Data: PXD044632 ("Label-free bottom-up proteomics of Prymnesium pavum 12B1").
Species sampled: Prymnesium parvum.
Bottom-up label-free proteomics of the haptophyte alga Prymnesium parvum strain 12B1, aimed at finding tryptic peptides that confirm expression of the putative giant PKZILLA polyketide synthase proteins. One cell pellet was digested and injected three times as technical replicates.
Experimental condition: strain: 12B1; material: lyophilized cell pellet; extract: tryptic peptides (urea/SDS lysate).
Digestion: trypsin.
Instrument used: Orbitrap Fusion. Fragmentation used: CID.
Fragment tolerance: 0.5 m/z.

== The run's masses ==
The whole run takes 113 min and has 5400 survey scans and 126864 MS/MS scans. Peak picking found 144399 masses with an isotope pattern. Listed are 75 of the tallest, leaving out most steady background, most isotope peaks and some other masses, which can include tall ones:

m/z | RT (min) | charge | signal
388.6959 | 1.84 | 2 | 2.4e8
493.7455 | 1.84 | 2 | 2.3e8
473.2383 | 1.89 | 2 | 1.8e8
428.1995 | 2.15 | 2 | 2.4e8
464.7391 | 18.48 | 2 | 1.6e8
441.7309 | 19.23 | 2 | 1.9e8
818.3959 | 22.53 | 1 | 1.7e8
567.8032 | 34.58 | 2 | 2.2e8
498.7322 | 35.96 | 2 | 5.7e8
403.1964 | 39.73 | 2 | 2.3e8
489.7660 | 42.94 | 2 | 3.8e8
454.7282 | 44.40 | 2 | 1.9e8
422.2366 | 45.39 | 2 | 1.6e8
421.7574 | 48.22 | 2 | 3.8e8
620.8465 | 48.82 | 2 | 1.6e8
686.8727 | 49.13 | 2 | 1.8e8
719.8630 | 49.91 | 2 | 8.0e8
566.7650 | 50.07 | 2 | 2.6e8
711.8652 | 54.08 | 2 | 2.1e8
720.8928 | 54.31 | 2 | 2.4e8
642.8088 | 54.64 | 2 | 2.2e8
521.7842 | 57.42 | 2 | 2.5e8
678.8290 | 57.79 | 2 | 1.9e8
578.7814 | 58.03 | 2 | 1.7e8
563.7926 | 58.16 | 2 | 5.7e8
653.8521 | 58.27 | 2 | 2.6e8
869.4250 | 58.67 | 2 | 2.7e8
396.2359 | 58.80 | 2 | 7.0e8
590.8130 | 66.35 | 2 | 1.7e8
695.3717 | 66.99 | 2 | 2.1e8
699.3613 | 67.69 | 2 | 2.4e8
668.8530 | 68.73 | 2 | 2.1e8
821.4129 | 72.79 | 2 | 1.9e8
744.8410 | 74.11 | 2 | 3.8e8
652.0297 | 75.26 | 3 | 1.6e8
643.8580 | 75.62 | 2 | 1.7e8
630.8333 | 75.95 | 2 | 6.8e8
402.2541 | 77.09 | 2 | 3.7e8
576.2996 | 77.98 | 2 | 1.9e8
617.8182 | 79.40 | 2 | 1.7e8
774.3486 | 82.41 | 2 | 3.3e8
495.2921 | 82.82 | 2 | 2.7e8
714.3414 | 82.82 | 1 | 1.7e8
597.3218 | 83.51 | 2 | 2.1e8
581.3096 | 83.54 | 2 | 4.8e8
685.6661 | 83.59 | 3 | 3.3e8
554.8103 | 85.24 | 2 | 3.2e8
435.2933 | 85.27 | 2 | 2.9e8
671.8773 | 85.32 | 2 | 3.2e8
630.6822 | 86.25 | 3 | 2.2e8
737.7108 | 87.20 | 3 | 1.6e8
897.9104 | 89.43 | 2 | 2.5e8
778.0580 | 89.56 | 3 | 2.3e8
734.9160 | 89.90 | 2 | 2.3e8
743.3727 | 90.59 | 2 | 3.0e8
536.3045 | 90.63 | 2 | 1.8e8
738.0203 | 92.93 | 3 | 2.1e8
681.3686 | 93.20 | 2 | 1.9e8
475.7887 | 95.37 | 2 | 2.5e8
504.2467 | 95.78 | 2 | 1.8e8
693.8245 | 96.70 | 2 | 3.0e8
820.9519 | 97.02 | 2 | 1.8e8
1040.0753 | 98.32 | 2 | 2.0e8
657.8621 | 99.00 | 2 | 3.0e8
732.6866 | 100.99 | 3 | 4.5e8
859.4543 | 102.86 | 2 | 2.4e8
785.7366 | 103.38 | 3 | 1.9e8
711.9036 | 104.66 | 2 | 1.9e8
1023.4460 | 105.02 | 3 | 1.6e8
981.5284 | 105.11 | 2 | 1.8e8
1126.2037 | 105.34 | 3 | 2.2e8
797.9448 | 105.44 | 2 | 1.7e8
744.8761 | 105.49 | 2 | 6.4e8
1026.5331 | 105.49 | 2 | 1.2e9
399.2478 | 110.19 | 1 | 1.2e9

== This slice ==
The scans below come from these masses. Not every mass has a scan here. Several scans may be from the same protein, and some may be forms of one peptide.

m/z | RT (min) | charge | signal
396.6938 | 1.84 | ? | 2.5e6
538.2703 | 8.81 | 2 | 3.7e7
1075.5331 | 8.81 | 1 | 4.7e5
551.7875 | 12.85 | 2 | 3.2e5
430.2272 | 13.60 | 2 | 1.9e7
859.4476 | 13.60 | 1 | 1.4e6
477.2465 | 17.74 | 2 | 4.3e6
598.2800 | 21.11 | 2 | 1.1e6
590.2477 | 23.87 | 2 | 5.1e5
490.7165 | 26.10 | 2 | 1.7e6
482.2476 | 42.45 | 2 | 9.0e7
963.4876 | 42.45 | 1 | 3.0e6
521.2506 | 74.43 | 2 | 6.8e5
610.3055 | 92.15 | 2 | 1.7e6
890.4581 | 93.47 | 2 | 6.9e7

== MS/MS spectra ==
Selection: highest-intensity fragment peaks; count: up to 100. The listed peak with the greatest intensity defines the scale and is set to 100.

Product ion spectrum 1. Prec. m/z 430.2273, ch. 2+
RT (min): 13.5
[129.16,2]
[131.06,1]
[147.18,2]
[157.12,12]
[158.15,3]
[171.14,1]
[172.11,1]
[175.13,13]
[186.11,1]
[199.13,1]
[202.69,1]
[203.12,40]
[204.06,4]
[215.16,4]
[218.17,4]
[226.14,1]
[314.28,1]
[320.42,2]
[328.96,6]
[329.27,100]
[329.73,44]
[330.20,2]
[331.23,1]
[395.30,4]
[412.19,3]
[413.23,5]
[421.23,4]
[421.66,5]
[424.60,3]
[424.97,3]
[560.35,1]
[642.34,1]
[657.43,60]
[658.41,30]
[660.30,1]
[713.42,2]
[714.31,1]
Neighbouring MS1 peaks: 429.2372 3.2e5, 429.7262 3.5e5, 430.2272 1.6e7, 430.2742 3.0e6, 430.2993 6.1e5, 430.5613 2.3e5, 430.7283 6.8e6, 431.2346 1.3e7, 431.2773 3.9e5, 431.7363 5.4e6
Ion assignments:
  329.27 y6 2+
  657.43 y6
  203.12 b2
  658.41 y6 isotope
  175.13 a2
  157.12 y3-H2O 2+
  218.17 y2
  421.23 p-H2O 2+
  713.42 b7
  147.18 y1
  642.34 b6
  714.31 b7 isotope
Interpretation: SDPQTIAK
Estimated probability: 0.95
Not ruled out: n/a

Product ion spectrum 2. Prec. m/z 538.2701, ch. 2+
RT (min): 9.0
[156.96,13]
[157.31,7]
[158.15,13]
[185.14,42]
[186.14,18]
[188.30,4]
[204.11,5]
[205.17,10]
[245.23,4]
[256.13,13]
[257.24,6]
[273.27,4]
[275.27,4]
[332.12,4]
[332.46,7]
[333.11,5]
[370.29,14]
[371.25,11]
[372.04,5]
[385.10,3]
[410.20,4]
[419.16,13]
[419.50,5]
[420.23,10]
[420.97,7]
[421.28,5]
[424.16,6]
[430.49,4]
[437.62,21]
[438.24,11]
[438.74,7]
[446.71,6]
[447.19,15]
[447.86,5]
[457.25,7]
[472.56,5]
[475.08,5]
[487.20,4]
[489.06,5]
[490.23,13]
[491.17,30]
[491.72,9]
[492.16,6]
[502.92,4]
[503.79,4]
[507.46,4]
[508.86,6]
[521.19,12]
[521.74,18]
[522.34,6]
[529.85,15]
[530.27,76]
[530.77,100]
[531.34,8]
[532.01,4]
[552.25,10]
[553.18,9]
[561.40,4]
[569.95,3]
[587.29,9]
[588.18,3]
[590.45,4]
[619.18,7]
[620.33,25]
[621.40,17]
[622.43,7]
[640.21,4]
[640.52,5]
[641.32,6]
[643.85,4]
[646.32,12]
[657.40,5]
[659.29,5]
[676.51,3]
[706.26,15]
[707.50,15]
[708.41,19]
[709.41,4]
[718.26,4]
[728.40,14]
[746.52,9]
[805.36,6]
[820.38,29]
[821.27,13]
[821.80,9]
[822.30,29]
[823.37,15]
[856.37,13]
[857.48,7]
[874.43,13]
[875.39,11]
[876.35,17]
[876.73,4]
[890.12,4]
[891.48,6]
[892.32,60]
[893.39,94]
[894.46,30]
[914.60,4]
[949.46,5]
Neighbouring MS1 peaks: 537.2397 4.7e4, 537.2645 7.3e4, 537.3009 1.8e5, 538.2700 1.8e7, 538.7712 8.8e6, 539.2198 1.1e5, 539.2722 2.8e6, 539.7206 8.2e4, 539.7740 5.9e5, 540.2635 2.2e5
Ion assignments:
  185.14 b2
  820.38 y8
  706.26 y7
  370.29 b4
  490.23 y5
  821.27 y8 isotope
  256.13 b3
  874.43 y9-NH3
  419.16 y4
  457.25 b5
  891.48 y9
  204.11 y2
  657.40 b7
  640.21 b7-NH3
  332.12 y3
Interpretation: AIANSEASQGK
Estimated probability: 0.99
Not ruled out: n/a

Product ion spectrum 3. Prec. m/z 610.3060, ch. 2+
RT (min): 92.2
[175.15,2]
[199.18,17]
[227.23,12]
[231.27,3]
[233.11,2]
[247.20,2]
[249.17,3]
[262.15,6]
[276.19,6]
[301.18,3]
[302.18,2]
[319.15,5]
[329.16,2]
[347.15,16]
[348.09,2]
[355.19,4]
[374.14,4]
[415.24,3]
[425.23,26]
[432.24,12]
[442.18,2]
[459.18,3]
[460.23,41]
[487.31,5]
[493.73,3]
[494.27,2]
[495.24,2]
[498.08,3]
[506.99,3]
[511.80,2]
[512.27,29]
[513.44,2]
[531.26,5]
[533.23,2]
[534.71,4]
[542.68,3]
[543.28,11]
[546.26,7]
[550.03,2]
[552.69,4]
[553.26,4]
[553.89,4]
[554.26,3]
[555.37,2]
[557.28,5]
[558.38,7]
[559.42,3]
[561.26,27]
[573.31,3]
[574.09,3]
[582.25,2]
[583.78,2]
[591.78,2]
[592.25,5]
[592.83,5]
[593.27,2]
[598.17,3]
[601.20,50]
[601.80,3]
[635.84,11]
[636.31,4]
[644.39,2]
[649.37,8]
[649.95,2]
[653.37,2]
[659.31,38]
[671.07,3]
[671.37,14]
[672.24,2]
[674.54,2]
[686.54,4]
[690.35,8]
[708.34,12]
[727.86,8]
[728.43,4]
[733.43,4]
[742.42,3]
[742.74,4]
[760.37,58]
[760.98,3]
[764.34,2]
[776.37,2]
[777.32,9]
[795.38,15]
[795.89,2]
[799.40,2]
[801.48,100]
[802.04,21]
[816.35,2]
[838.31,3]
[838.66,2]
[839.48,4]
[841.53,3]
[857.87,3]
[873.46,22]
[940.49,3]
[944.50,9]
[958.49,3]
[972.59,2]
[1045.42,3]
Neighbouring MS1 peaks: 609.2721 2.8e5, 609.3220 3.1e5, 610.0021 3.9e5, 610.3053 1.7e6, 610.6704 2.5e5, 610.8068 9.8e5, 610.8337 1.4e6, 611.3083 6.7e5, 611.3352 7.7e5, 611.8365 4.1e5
Ion assignments:
  760.37 y6
  601.20 p-H2O 2+
  460.23 b5
  659.31 y5
  512.27 y4
  561.26 b6
  425.23 y3
  873.46 y7
  347.15 b4
  795.38 b8
  432.24 a5
  708.34 b7
  543.28 b6-H2O
  777.32 b8-H2O
  944.50 y8
  690.35 b7-H2O
  262.15 y2
  276.19 b3
  319.15 a4
  940.49 b9-H2O
  958.49 b9
  1045.42 b10
  742.42 y6-H2O
  495.24 y4-NH3
  442.18 b5-H2O
  494.27 y4-H2O
  329.16 b4-H2O
  175.15 y1
  513.44 y4 isotope
Interpretation: GAFALTFSYSR
Estimated probability: 0.99
Not ruled out: n/a

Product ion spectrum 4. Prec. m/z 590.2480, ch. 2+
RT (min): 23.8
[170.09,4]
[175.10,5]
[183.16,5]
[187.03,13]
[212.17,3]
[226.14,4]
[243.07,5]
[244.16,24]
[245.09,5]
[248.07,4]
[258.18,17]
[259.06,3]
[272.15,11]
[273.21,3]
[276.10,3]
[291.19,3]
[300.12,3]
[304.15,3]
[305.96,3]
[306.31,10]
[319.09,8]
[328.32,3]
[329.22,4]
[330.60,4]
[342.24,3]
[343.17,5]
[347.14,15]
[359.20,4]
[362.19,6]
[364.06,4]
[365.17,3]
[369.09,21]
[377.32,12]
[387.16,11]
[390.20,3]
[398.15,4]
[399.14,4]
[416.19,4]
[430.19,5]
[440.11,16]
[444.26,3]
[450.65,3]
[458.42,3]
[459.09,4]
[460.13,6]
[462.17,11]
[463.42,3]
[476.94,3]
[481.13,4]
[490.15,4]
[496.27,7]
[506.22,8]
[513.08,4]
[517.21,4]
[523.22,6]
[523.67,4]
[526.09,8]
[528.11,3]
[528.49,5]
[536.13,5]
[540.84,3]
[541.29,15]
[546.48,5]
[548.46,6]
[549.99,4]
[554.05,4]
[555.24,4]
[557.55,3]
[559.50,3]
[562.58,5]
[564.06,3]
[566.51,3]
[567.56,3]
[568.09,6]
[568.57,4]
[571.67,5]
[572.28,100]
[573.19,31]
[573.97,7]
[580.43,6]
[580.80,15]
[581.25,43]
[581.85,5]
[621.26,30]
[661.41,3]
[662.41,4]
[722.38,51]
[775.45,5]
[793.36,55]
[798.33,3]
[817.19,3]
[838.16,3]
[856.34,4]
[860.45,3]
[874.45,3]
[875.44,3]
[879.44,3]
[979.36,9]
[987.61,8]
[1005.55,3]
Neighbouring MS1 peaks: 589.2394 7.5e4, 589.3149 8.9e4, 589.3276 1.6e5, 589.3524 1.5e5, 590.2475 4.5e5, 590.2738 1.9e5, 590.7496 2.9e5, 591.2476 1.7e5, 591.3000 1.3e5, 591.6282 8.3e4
Ion assignments:
  793.36 y7
  722.38 y6
  581.25 p-H2O 2+
  621.26 y5
  369.09 b4-H2O
  258.18 b3
  440.11 b5-H2O
  541.29 b6-H2O
  377.32 y3
  462.17 y8 2+
  387.16 b4
  306.31 y2
  979.36 y9
  506.22 y4
  183.16 b2-H2O
  175.10 y1
  856.34 b9-H2O
  874.45 b9
Interpretation: EAGEATDEAMR
Estimated probability: 0.99
Not ruled out: n/a

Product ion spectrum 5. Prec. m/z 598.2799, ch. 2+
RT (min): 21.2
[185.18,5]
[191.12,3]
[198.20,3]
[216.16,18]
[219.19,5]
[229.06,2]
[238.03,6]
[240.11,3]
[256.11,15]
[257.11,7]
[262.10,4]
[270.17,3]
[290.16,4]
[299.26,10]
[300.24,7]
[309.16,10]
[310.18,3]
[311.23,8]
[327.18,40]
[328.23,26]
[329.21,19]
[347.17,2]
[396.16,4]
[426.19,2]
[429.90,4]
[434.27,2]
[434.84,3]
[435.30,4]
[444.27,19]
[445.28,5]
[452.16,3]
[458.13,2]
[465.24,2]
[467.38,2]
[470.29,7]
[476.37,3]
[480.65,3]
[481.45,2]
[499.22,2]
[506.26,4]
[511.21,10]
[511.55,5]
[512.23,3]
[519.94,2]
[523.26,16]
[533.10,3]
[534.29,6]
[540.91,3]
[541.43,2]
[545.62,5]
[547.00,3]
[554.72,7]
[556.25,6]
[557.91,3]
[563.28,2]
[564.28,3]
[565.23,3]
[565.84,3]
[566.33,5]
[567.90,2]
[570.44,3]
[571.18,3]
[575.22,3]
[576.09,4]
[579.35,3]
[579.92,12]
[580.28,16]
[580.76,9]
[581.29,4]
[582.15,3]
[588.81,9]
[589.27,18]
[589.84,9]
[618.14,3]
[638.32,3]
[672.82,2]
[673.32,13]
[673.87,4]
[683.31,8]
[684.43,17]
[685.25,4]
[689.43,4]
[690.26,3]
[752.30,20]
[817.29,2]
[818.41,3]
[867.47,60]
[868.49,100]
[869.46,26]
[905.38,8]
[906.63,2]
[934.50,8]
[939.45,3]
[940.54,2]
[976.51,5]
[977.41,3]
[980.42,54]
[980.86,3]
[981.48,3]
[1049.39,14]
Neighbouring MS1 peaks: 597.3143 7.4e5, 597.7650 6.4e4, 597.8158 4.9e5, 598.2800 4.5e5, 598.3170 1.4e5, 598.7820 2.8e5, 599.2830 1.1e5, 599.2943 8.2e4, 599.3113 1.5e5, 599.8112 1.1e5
Ion assignments:
  867.47 y7
  980.42 y8
  752.30 y6
  444.27 b4
  329.21 b3
  589.27 p-H2O 2+
  216.16 b2
  523.26 y4
  1049.39 b9
  673.32 b6
  934.50 b8
  311.23 b3-H2O
  445.28 b4 isotope
  262.10 y2
  506.26 y4-NH3
  638.32 y5
  198.20 b2-H2O
  426.19 b4-H2O
Interpretation: SKIDNDNFDK
Estimated probability: 0.99
Not ruled out: n/a

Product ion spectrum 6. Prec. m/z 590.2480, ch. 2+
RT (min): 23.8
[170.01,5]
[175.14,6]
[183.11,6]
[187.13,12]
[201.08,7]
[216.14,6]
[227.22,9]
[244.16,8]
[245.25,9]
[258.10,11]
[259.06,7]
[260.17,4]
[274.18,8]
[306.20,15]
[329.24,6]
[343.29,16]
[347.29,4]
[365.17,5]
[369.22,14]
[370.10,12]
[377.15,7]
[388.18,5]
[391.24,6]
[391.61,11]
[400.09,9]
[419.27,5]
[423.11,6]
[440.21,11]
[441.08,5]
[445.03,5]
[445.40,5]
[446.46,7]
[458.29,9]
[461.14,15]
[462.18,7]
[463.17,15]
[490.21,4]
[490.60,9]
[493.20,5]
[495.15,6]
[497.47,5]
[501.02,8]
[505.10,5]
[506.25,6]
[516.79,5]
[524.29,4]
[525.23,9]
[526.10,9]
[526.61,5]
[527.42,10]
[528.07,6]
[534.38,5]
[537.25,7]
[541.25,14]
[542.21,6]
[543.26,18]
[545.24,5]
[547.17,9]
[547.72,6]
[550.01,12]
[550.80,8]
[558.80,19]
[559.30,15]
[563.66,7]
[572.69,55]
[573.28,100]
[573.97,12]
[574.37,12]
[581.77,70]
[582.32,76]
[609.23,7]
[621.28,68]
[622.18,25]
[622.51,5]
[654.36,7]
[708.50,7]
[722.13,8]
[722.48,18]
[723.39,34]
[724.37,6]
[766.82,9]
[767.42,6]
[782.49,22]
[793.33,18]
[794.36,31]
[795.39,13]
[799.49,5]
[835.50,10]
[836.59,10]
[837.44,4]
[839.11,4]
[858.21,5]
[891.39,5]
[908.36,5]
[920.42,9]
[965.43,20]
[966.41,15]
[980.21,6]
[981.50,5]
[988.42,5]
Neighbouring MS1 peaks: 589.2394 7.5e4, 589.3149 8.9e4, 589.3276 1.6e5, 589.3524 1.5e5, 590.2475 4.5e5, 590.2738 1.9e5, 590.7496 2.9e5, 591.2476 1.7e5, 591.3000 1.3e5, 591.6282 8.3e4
The same precursor as scan 4 and at about the same time. The peaks in common include scan 4's b3, y1, y2, y3, y4, y5, y6 and y7.
Ion assignments:
  621.28 y5
  622.18 y5 isotope
  722.48 y6
  793.33 y7
  306.20 y2
  559.30 b6
  369.22 b4-H2O
  541.25 b6-H2O
  440.21 b5-H2O
  258.10 b3
  458.29 b5
  201.08 b2
  377.15 y3
  542.21 b6-H2O isotope
  183.11 b2-H2O
  175.14 y1
  506.25 y4
Interpretation: EAGEATDEAMR
Estimated probability: 0.99
Not ruled out: n/a

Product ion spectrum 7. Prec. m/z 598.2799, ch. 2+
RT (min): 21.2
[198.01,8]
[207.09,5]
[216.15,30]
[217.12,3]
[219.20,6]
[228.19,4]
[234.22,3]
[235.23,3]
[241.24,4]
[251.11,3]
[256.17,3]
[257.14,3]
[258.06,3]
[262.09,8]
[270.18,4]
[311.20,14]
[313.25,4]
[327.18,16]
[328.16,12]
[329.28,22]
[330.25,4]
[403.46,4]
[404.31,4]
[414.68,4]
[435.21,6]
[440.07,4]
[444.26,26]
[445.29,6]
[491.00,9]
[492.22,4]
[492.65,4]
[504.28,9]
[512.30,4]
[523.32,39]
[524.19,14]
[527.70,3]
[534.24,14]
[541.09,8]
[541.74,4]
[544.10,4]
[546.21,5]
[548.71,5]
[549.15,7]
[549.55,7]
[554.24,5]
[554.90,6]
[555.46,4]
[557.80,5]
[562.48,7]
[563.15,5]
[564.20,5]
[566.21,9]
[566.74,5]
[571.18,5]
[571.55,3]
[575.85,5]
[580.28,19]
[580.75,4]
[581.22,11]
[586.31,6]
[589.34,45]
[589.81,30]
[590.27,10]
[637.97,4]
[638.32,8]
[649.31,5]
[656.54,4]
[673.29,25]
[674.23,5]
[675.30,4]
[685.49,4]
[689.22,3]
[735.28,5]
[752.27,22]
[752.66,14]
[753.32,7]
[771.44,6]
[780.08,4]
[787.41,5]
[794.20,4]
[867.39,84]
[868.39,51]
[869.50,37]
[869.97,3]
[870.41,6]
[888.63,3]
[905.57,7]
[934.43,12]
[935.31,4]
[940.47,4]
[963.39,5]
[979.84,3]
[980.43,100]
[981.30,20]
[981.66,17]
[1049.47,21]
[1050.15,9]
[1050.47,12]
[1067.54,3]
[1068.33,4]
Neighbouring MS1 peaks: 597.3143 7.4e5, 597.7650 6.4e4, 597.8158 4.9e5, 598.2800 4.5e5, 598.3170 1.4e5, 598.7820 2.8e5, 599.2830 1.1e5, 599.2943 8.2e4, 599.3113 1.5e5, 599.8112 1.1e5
The same precursor as scan 5 and at about the same time. Recurring here: scan 5's b8, b9, y2, y4, y5, y6, y7 and y8.
Ion assignments:
  980.43 y8
  867.39 y7
  868.39 y7 isotope
  589.34 p-H2O 2+
  523.32 y4
  216.15 b2
  444.26 b4
  673.29 b6
  329.28 b3
  752.27 y6
  1049.47 b9
  981.30 y8 isotope
  524.19 y4 isotope
  311.20 b3-H2O
  934.43 b8
  491.00 y8 2+
  262.09 y2
  638.32 y5
  445.29 b4 isotope
  963.39 y8-NH3
  674.23 b6 isotope
  735.28 y6-NH3
  787.41 b7
  935.31 b8 isotope
Interpretation: SKIDNDNFDK
Estimated probability: 0.99
Not ruled out: n/a

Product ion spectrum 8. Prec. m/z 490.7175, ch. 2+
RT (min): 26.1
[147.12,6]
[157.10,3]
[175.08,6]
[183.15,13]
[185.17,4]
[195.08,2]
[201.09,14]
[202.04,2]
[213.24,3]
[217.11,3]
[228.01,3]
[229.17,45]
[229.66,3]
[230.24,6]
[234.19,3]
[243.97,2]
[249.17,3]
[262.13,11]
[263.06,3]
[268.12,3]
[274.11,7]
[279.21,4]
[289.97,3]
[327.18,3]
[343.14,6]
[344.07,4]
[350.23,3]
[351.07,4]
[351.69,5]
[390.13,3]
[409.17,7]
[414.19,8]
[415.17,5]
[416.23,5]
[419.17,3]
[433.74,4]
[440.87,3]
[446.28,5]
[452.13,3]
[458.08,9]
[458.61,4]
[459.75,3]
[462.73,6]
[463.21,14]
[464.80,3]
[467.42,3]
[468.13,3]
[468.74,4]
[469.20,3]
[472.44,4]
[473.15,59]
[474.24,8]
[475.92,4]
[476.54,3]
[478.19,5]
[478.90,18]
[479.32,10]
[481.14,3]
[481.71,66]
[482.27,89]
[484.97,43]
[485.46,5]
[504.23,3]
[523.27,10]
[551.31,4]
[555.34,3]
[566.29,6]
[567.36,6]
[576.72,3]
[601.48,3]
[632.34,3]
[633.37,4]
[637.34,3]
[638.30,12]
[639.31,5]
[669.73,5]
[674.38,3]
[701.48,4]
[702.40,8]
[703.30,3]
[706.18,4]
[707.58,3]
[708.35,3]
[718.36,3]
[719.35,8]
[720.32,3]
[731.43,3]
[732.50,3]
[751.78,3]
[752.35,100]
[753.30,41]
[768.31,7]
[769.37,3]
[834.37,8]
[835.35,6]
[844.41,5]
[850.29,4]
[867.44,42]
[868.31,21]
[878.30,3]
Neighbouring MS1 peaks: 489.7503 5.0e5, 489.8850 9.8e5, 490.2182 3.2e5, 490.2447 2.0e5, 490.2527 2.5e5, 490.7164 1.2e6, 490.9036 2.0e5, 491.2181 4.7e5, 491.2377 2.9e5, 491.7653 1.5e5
Against scan 5, the neutral mass is about 215.12 Da lighter. The peaks in common include scan 5's y2, y4, y5, y6 and y7. Shifted by that mass: scan 5's b4 to 229.17 (b2 here), b6 to 458.08 (b4 here), b8 to 719.35 (b6 here), b9 to 834.37 (b7 here).
Ion assignments:
  752.35 y6
  481.71 p-H2O 2+
  229.17 b2
  867.44 y7
  753.30 y6 isotope
  868.31 y7 isotope
  201.09 a2
  638.30 y5
  262.13 y2
  523.27 y4
  458.08 b4
  719.35 b6
  834.37 b7
  409.17 y3
  147.12 y1
  343.14 b3
  639.31 y5 isotope
  720.32 b6 isotope
Interpretation: IDNDNFDK
Estimated probability: 0.99
Not ruled out: n/a

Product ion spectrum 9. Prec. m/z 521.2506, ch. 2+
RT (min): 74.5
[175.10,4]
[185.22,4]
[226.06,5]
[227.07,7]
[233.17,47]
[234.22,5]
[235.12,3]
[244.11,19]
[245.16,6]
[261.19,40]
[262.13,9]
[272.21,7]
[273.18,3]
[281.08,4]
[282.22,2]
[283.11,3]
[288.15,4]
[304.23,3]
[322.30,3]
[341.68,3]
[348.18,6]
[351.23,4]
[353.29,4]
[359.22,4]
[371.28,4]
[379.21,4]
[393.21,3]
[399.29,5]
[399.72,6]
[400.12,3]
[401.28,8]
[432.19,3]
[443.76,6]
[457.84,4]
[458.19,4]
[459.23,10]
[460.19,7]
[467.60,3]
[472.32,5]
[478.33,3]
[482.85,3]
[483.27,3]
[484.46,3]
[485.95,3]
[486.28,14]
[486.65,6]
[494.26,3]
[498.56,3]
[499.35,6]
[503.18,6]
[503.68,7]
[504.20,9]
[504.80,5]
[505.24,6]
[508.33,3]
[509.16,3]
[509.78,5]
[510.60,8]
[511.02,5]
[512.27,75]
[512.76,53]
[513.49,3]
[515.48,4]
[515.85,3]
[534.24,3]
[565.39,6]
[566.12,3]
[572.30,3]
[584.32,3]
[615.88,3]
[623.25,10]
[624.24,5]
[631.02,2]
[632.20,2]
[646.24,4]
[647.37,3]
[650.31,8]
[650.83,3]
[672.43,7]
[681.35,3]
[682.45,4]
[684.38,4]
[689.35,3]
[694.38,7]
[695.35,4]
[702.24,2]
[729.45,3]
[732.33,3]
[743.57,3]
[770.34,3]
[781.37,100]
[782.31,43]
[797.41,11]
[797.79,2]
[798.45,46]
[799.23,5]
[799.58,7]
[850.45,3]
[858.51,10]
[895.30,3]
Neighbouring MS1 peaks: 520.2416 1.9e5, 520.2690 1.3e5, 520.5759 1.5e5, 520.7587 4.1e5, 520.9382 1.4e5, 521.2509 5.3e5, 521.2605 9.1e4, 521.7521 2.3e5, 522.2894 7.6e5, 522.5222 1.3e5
Ion assignments:
  781.37 y7
  512.27 p-H2O 2+
  233.17 a2
  782.31 y7 isotope
  261.19 b2
  244.11 b2-NH3
  623.25 y5
  401.28 b4-H2O
  694.38 y6
  348.18 b3
  175.10 y1
  695.35 y6 isotope
  322.30 y2
  393.21 y3
  508.33 y4
  534.24 b5
Interpretation: FLSADDAFR
Estimated probability: 0.99
Not ruled out: n/a

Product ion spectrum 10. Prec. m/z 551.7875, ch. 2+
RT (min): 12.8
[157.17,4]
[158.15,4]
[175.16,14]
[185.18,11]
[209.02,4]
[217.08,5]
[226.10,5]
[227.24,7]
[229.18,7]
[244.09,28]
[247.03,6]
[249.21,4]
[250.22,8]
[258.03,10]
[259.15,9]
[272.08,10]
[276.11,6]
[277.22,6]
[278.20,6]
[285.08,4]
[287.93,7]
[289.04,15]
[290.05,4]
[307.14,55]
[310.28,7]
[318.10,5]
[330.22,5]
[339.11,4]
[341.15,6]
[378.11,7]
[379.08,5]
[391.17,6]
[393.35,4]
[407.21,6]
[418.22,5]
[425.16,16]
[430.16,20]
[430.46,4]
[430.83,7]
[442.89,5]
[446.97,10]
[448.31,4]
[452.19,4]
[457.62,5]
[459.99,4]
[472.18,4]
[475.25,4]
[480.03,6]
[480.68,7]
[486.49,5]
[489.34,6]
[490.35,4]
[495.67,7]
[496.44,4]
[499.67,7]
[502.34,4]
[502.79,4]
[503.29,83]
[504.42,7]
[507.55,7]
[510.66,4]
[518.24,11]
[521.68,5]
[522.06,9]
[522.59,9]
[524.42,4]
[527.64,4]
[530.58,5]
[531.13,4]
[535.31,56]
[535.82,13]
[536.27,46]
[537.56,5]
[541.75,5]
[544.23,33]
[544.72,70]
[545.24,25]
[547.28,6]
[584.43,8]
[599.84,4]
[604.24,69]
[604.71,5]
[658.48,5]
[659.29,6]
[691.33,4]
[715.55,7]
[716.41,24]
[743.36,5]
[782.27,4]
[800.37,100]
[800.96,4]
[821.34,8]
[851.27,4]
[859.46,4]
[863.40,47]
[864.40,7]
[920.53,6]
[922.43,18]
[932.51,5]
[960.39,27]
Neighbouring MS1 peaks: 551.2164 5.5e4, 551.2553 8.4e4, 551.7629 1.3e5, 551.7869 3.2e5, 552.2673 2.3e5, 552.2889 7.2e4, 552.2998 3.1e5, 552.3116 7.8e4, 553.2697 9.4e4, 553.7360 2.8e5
Ion assignments: no ion series assigned
Interpretation: unidentified

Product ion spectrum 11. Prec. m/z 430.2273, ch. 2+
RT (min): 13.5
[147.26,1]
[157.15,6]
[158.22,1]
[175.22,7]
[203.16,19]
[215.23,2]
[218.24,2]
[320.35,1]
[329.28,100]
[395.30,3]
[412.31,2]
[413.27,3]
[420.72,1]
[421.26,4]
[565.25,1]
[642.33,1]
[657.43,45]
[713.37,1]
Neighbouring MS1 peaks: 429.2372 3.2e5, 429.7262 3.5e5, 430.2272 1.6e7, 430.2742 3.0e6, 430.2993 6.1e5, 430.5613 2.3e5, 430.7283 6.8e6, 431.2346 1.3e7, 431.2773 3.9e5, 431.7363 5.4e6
Same precursor as scan 1 and at about the same time. Recurring here: scan 1's b2, b6, b7, y1, y2, y6 and y6 2+.
Ion assignments:
  329.28 y6 2+
  657.43 y6
  203.16 b2
  175.22 a2
  421.26 p-H2O 2+
  218.24 y2
  713.37 b7
  147.26 y1
  642.33 b6
Interpretation: SDPQTIAK
Estimated probability: 0.90
Not ruled out: n/a

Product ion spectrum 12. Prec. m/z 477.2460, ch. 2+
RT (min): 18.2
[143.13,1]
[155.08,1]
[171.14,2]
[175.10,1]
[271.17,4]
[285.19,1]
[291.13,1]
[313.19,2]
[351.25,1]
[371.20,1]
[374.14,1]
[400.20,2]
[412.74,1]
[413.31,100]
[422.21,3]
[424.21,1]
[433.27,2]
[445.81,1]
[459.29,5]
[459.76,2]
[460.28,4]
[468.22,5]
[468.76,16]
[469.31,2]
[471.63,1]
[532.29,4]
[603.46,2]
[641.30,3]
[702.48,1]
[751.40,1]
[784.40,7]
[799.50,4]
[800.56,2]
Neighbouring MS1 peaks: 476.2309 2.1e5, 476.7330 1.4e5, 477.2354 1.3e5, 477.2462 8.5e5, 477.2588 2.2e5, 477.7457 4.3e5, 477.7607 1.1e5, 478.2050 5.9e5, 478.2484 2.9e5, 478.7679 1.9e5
Ion assignments: no ion series assigned
Interpretation: unknown

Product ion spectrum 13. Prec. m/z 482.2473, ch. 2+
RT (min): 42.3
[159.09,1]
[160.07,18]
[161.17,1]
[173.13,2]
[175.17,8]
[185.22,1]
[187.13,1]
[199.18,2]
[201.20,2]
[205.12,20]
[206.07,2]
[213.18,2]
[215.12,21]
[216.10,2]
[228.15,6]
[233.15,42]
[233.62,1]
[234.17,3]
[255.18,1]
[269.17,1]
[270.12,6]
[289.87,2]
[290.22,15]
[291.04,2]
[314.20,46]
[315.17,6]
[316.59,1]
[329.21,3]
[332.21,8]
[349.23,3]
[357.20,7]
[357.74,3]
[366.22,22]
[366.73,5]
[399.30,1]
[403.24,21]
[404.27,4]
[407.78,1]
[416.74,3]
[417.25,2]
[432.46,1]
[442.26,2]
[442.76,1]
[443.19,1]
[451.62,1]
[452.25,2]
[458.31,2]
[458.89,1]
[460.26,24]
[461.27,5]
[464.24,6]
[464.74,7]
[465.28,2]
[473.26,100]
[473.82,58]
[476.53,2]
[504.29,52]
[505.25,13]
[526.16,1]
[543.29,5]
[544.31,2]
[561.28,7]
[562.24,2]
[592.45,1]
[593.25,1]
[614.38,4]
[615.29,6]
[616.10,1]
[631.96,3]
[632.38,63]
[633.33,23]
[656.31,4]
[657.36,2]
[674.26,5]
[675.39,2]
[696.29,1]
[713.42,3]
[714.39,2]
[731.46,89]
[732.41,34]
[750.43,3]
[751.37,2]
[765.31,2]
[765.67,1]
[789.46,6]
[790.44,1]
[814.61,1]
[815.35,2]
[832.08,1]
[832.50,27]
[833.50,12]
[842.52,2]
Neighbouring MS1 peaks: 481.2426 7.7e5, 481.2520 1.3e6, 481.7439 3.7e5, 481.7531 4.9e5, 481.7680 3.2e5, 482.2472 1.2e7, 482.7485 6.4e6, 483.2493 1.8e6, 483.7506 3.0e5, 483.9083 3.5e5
Ion assignments:
  473.26 p-H2O 2+
  731.46 y6
  632.38 y5
  504.29 y4
  314.20 b3-H2O
  233.15 b2
  732.41 y6 isotope
  832.50 y7
  460.26 b4
  633.33 y5 isotope
  366.22 y6 2+
  403.24 y3
  215.12 b2-H2O
  205.12 a2
  290.22 y2
  505.25 y4 isotope
  833.50 y7 isotope
  332.21 b3
  175.17 y1
  561.28 b5
  615.29 y5-NH3
  789.46 b7
  461.27 b4 isotope
  674.26 b6
  543.29 b5-H2O
  614.38 y5-H2O
  656.31 b6-H2O
  404.27 y3 isotope
  713.42 y6-H2O
  416.74 y7 2+
  562.24 b5 isotope
  675.39 b6 isotope
  790.44 b7 isotope
  616.10 y5-NH3 isotope
Interpretation: MTVQTLDR
Estimated probability: 0.99
Not ruled out: n/a

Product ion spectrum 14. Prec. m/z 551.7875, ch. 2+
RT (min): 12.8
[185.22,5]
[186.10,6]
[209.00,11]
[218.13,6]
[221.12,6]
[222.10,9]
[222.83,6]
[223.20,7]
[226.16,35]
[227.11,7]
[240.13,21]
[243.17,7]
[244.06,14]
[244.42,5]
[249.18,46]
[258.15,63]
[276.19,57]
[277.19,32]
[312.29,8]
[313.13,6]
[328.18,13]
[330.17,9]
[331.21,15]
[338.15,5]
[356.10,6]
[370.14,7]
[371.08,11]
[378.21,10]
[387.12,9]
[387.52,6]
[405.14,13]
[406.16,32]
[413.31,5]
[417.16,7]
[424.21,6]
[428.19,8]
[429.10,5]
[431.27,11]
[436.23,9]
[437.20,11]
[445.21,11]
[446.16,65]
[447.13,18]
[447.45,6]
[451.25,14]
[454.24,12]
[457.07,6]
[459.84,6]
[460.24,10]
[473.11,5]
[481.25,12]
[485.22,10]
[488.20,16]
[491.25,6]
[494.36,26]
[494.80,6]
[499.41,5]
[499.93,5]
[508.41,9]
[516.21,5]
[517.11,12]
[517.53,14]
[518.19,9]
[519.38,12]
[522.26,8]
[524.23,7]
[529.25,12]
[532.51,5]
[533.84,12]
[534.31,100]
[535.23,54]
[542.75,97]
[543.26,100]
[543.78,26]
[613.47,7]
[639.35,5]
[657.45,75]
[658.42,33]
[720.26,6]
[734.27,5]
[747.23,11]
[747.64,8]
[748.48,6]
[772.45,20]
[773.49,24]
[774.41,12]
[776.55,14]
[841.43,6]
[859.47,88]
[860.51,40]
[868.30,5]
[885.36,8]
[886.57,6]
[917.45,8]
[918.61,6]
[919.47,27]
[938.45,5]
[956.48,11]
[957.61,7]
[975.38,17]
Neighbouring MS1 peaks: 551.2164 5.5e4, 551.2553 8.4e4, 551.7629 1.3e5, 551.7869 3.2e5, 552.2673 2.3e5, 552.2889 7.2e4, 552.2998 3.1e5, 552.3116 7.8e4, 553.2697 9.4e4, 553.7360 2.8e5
Compared with scan 1, the neutral mass is about 243.12 Da heavier. Shared peaks include that scan's y2 and y6. Moved by the same mass: that scan's b2 to 446.16 (b4 here), b6 to 885.36 (b8 here), b7 to 956.48 (b9 here).
Ion assignments:
  542.75 p-H2O 2+
  859.47 y8
  657.45 y6
  446.16 b4
  860.51 y8 isotope
  226.16 b2-H2O
  658.42 y6 isotope
  494.36 y9 2+
  772.45 y7
  447.13 b4 isotope
  331.21 b3 or y3
  244.06 b2
  956.48 b9
  428.19 b4-H2O
  885.36 b8
  957.61 b9 isotope
  218.13 y2
  841.43 y8-H2O
  938.45 b9-H2O
  639.35 y6-H2O
Interpretation: DKSDPQTIAK
Estimated probability: 0.99
Not ruled out: n/a

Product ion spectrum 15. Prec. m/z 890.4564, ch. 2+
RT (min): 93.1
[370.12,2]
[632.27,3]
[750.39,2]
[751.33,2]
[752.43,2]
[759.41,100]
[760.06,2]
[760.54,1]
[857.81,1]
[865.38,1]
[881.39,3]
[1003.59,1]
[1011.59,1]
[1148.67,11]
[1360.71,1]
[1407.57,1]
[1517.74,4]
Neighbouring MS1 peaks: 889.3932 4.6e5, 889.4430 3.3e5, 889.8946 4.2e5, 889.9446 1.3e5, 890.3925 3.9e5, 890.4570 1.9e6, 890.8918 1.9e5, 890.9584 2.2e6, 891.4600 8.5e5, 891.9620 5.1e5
Ion assignments:
  759.41 y14 2+
  1148.67 y10
  881.39 p-H2O 2+
  632.27 b6
Interpretation: YVPGSQPSIEESLFVK
Estimated probability: 0.60
Not ruled out: n/a

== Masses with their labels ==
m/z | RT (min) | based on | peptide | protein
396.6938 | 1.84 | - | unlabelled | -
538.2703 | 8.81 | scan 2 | AIANSEASQGK | Fructose-bisphosphate aldolase (A0AB34K5M0)
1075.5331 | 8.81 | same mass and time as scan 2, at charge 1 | AIANSEASQGK | Fructose-bisphosphate aldolase (A0AB34K5M0)
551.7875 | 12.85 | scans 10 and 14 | DKSDPQTIAK | Fructose-bisphosphate aldolase (A0AB34K5M0)
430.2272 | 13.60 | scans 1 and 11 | SDPQTIAK | Fructose-bisphosphate aldolase (A0AB34K5M0)
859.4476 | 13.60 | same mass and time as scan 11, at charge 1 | SDPQTIAK | Fructose-bisphosphate aldolase (A0AB34K5M0)
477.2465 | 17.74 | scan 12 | unlabelled | -
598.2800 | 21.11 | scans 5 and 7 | SKIDNDNFDK | Heterokaryon incompatibility domain-containing protein (A0AB34JV61)
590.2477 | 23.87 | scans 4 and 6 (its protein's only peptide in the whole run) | EAGEATDEAMR | Uncharacterized protein (A0AB34I9Q9) (rests on one peptide)
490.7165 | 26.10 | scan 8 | IDNDNFDK | Heterokaryon incompatibility domain-containing protein (A0AB34JV61)
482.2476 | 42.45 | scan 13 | MTVQTLDR | Fructose-bisphosphate aldolase (A0AB34K5M0)
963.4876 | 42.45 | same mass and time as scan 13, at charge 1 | MTVQTLDR | Fructose-bisphosphate aldolase (A0AB34K5M0)
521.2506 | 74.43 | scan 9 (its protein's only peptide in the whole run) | FLSADDAFR | Protein ENHANCED DISEASE RESISTANCE 2 C-terminal domain-containing protein (A0AB34JP03) (rests on one peptide)
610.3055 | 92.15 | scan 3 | GAFALTFSYSR | Fructose-bisphosphate aldolase (A0AB34K5M0)
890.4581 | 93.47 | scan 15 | YVPGSQPSIEESLFVK (uncertain) | Fructose-bisphosphate aldolase (A0AB34K5M0), if the peptide is right

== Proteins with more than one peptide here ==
- Scans 1, 2, 3, 11, 13 and 14: 5 peptides of Fructose-bisphosphate aldolase (AB1Y20_009812, A0AB34K5M0). These scans cover residues 275-292, 327-337 and 365-375 of its 395 residues. Scan 15 may belong here too.
- Scans 5, 7 and 8: 2 peptides of Heterokaryon incompatibility domain-containing protein (AB1Y20_019678, A0AB34JV61). These scans cover residues 112-121 of its 303 residues.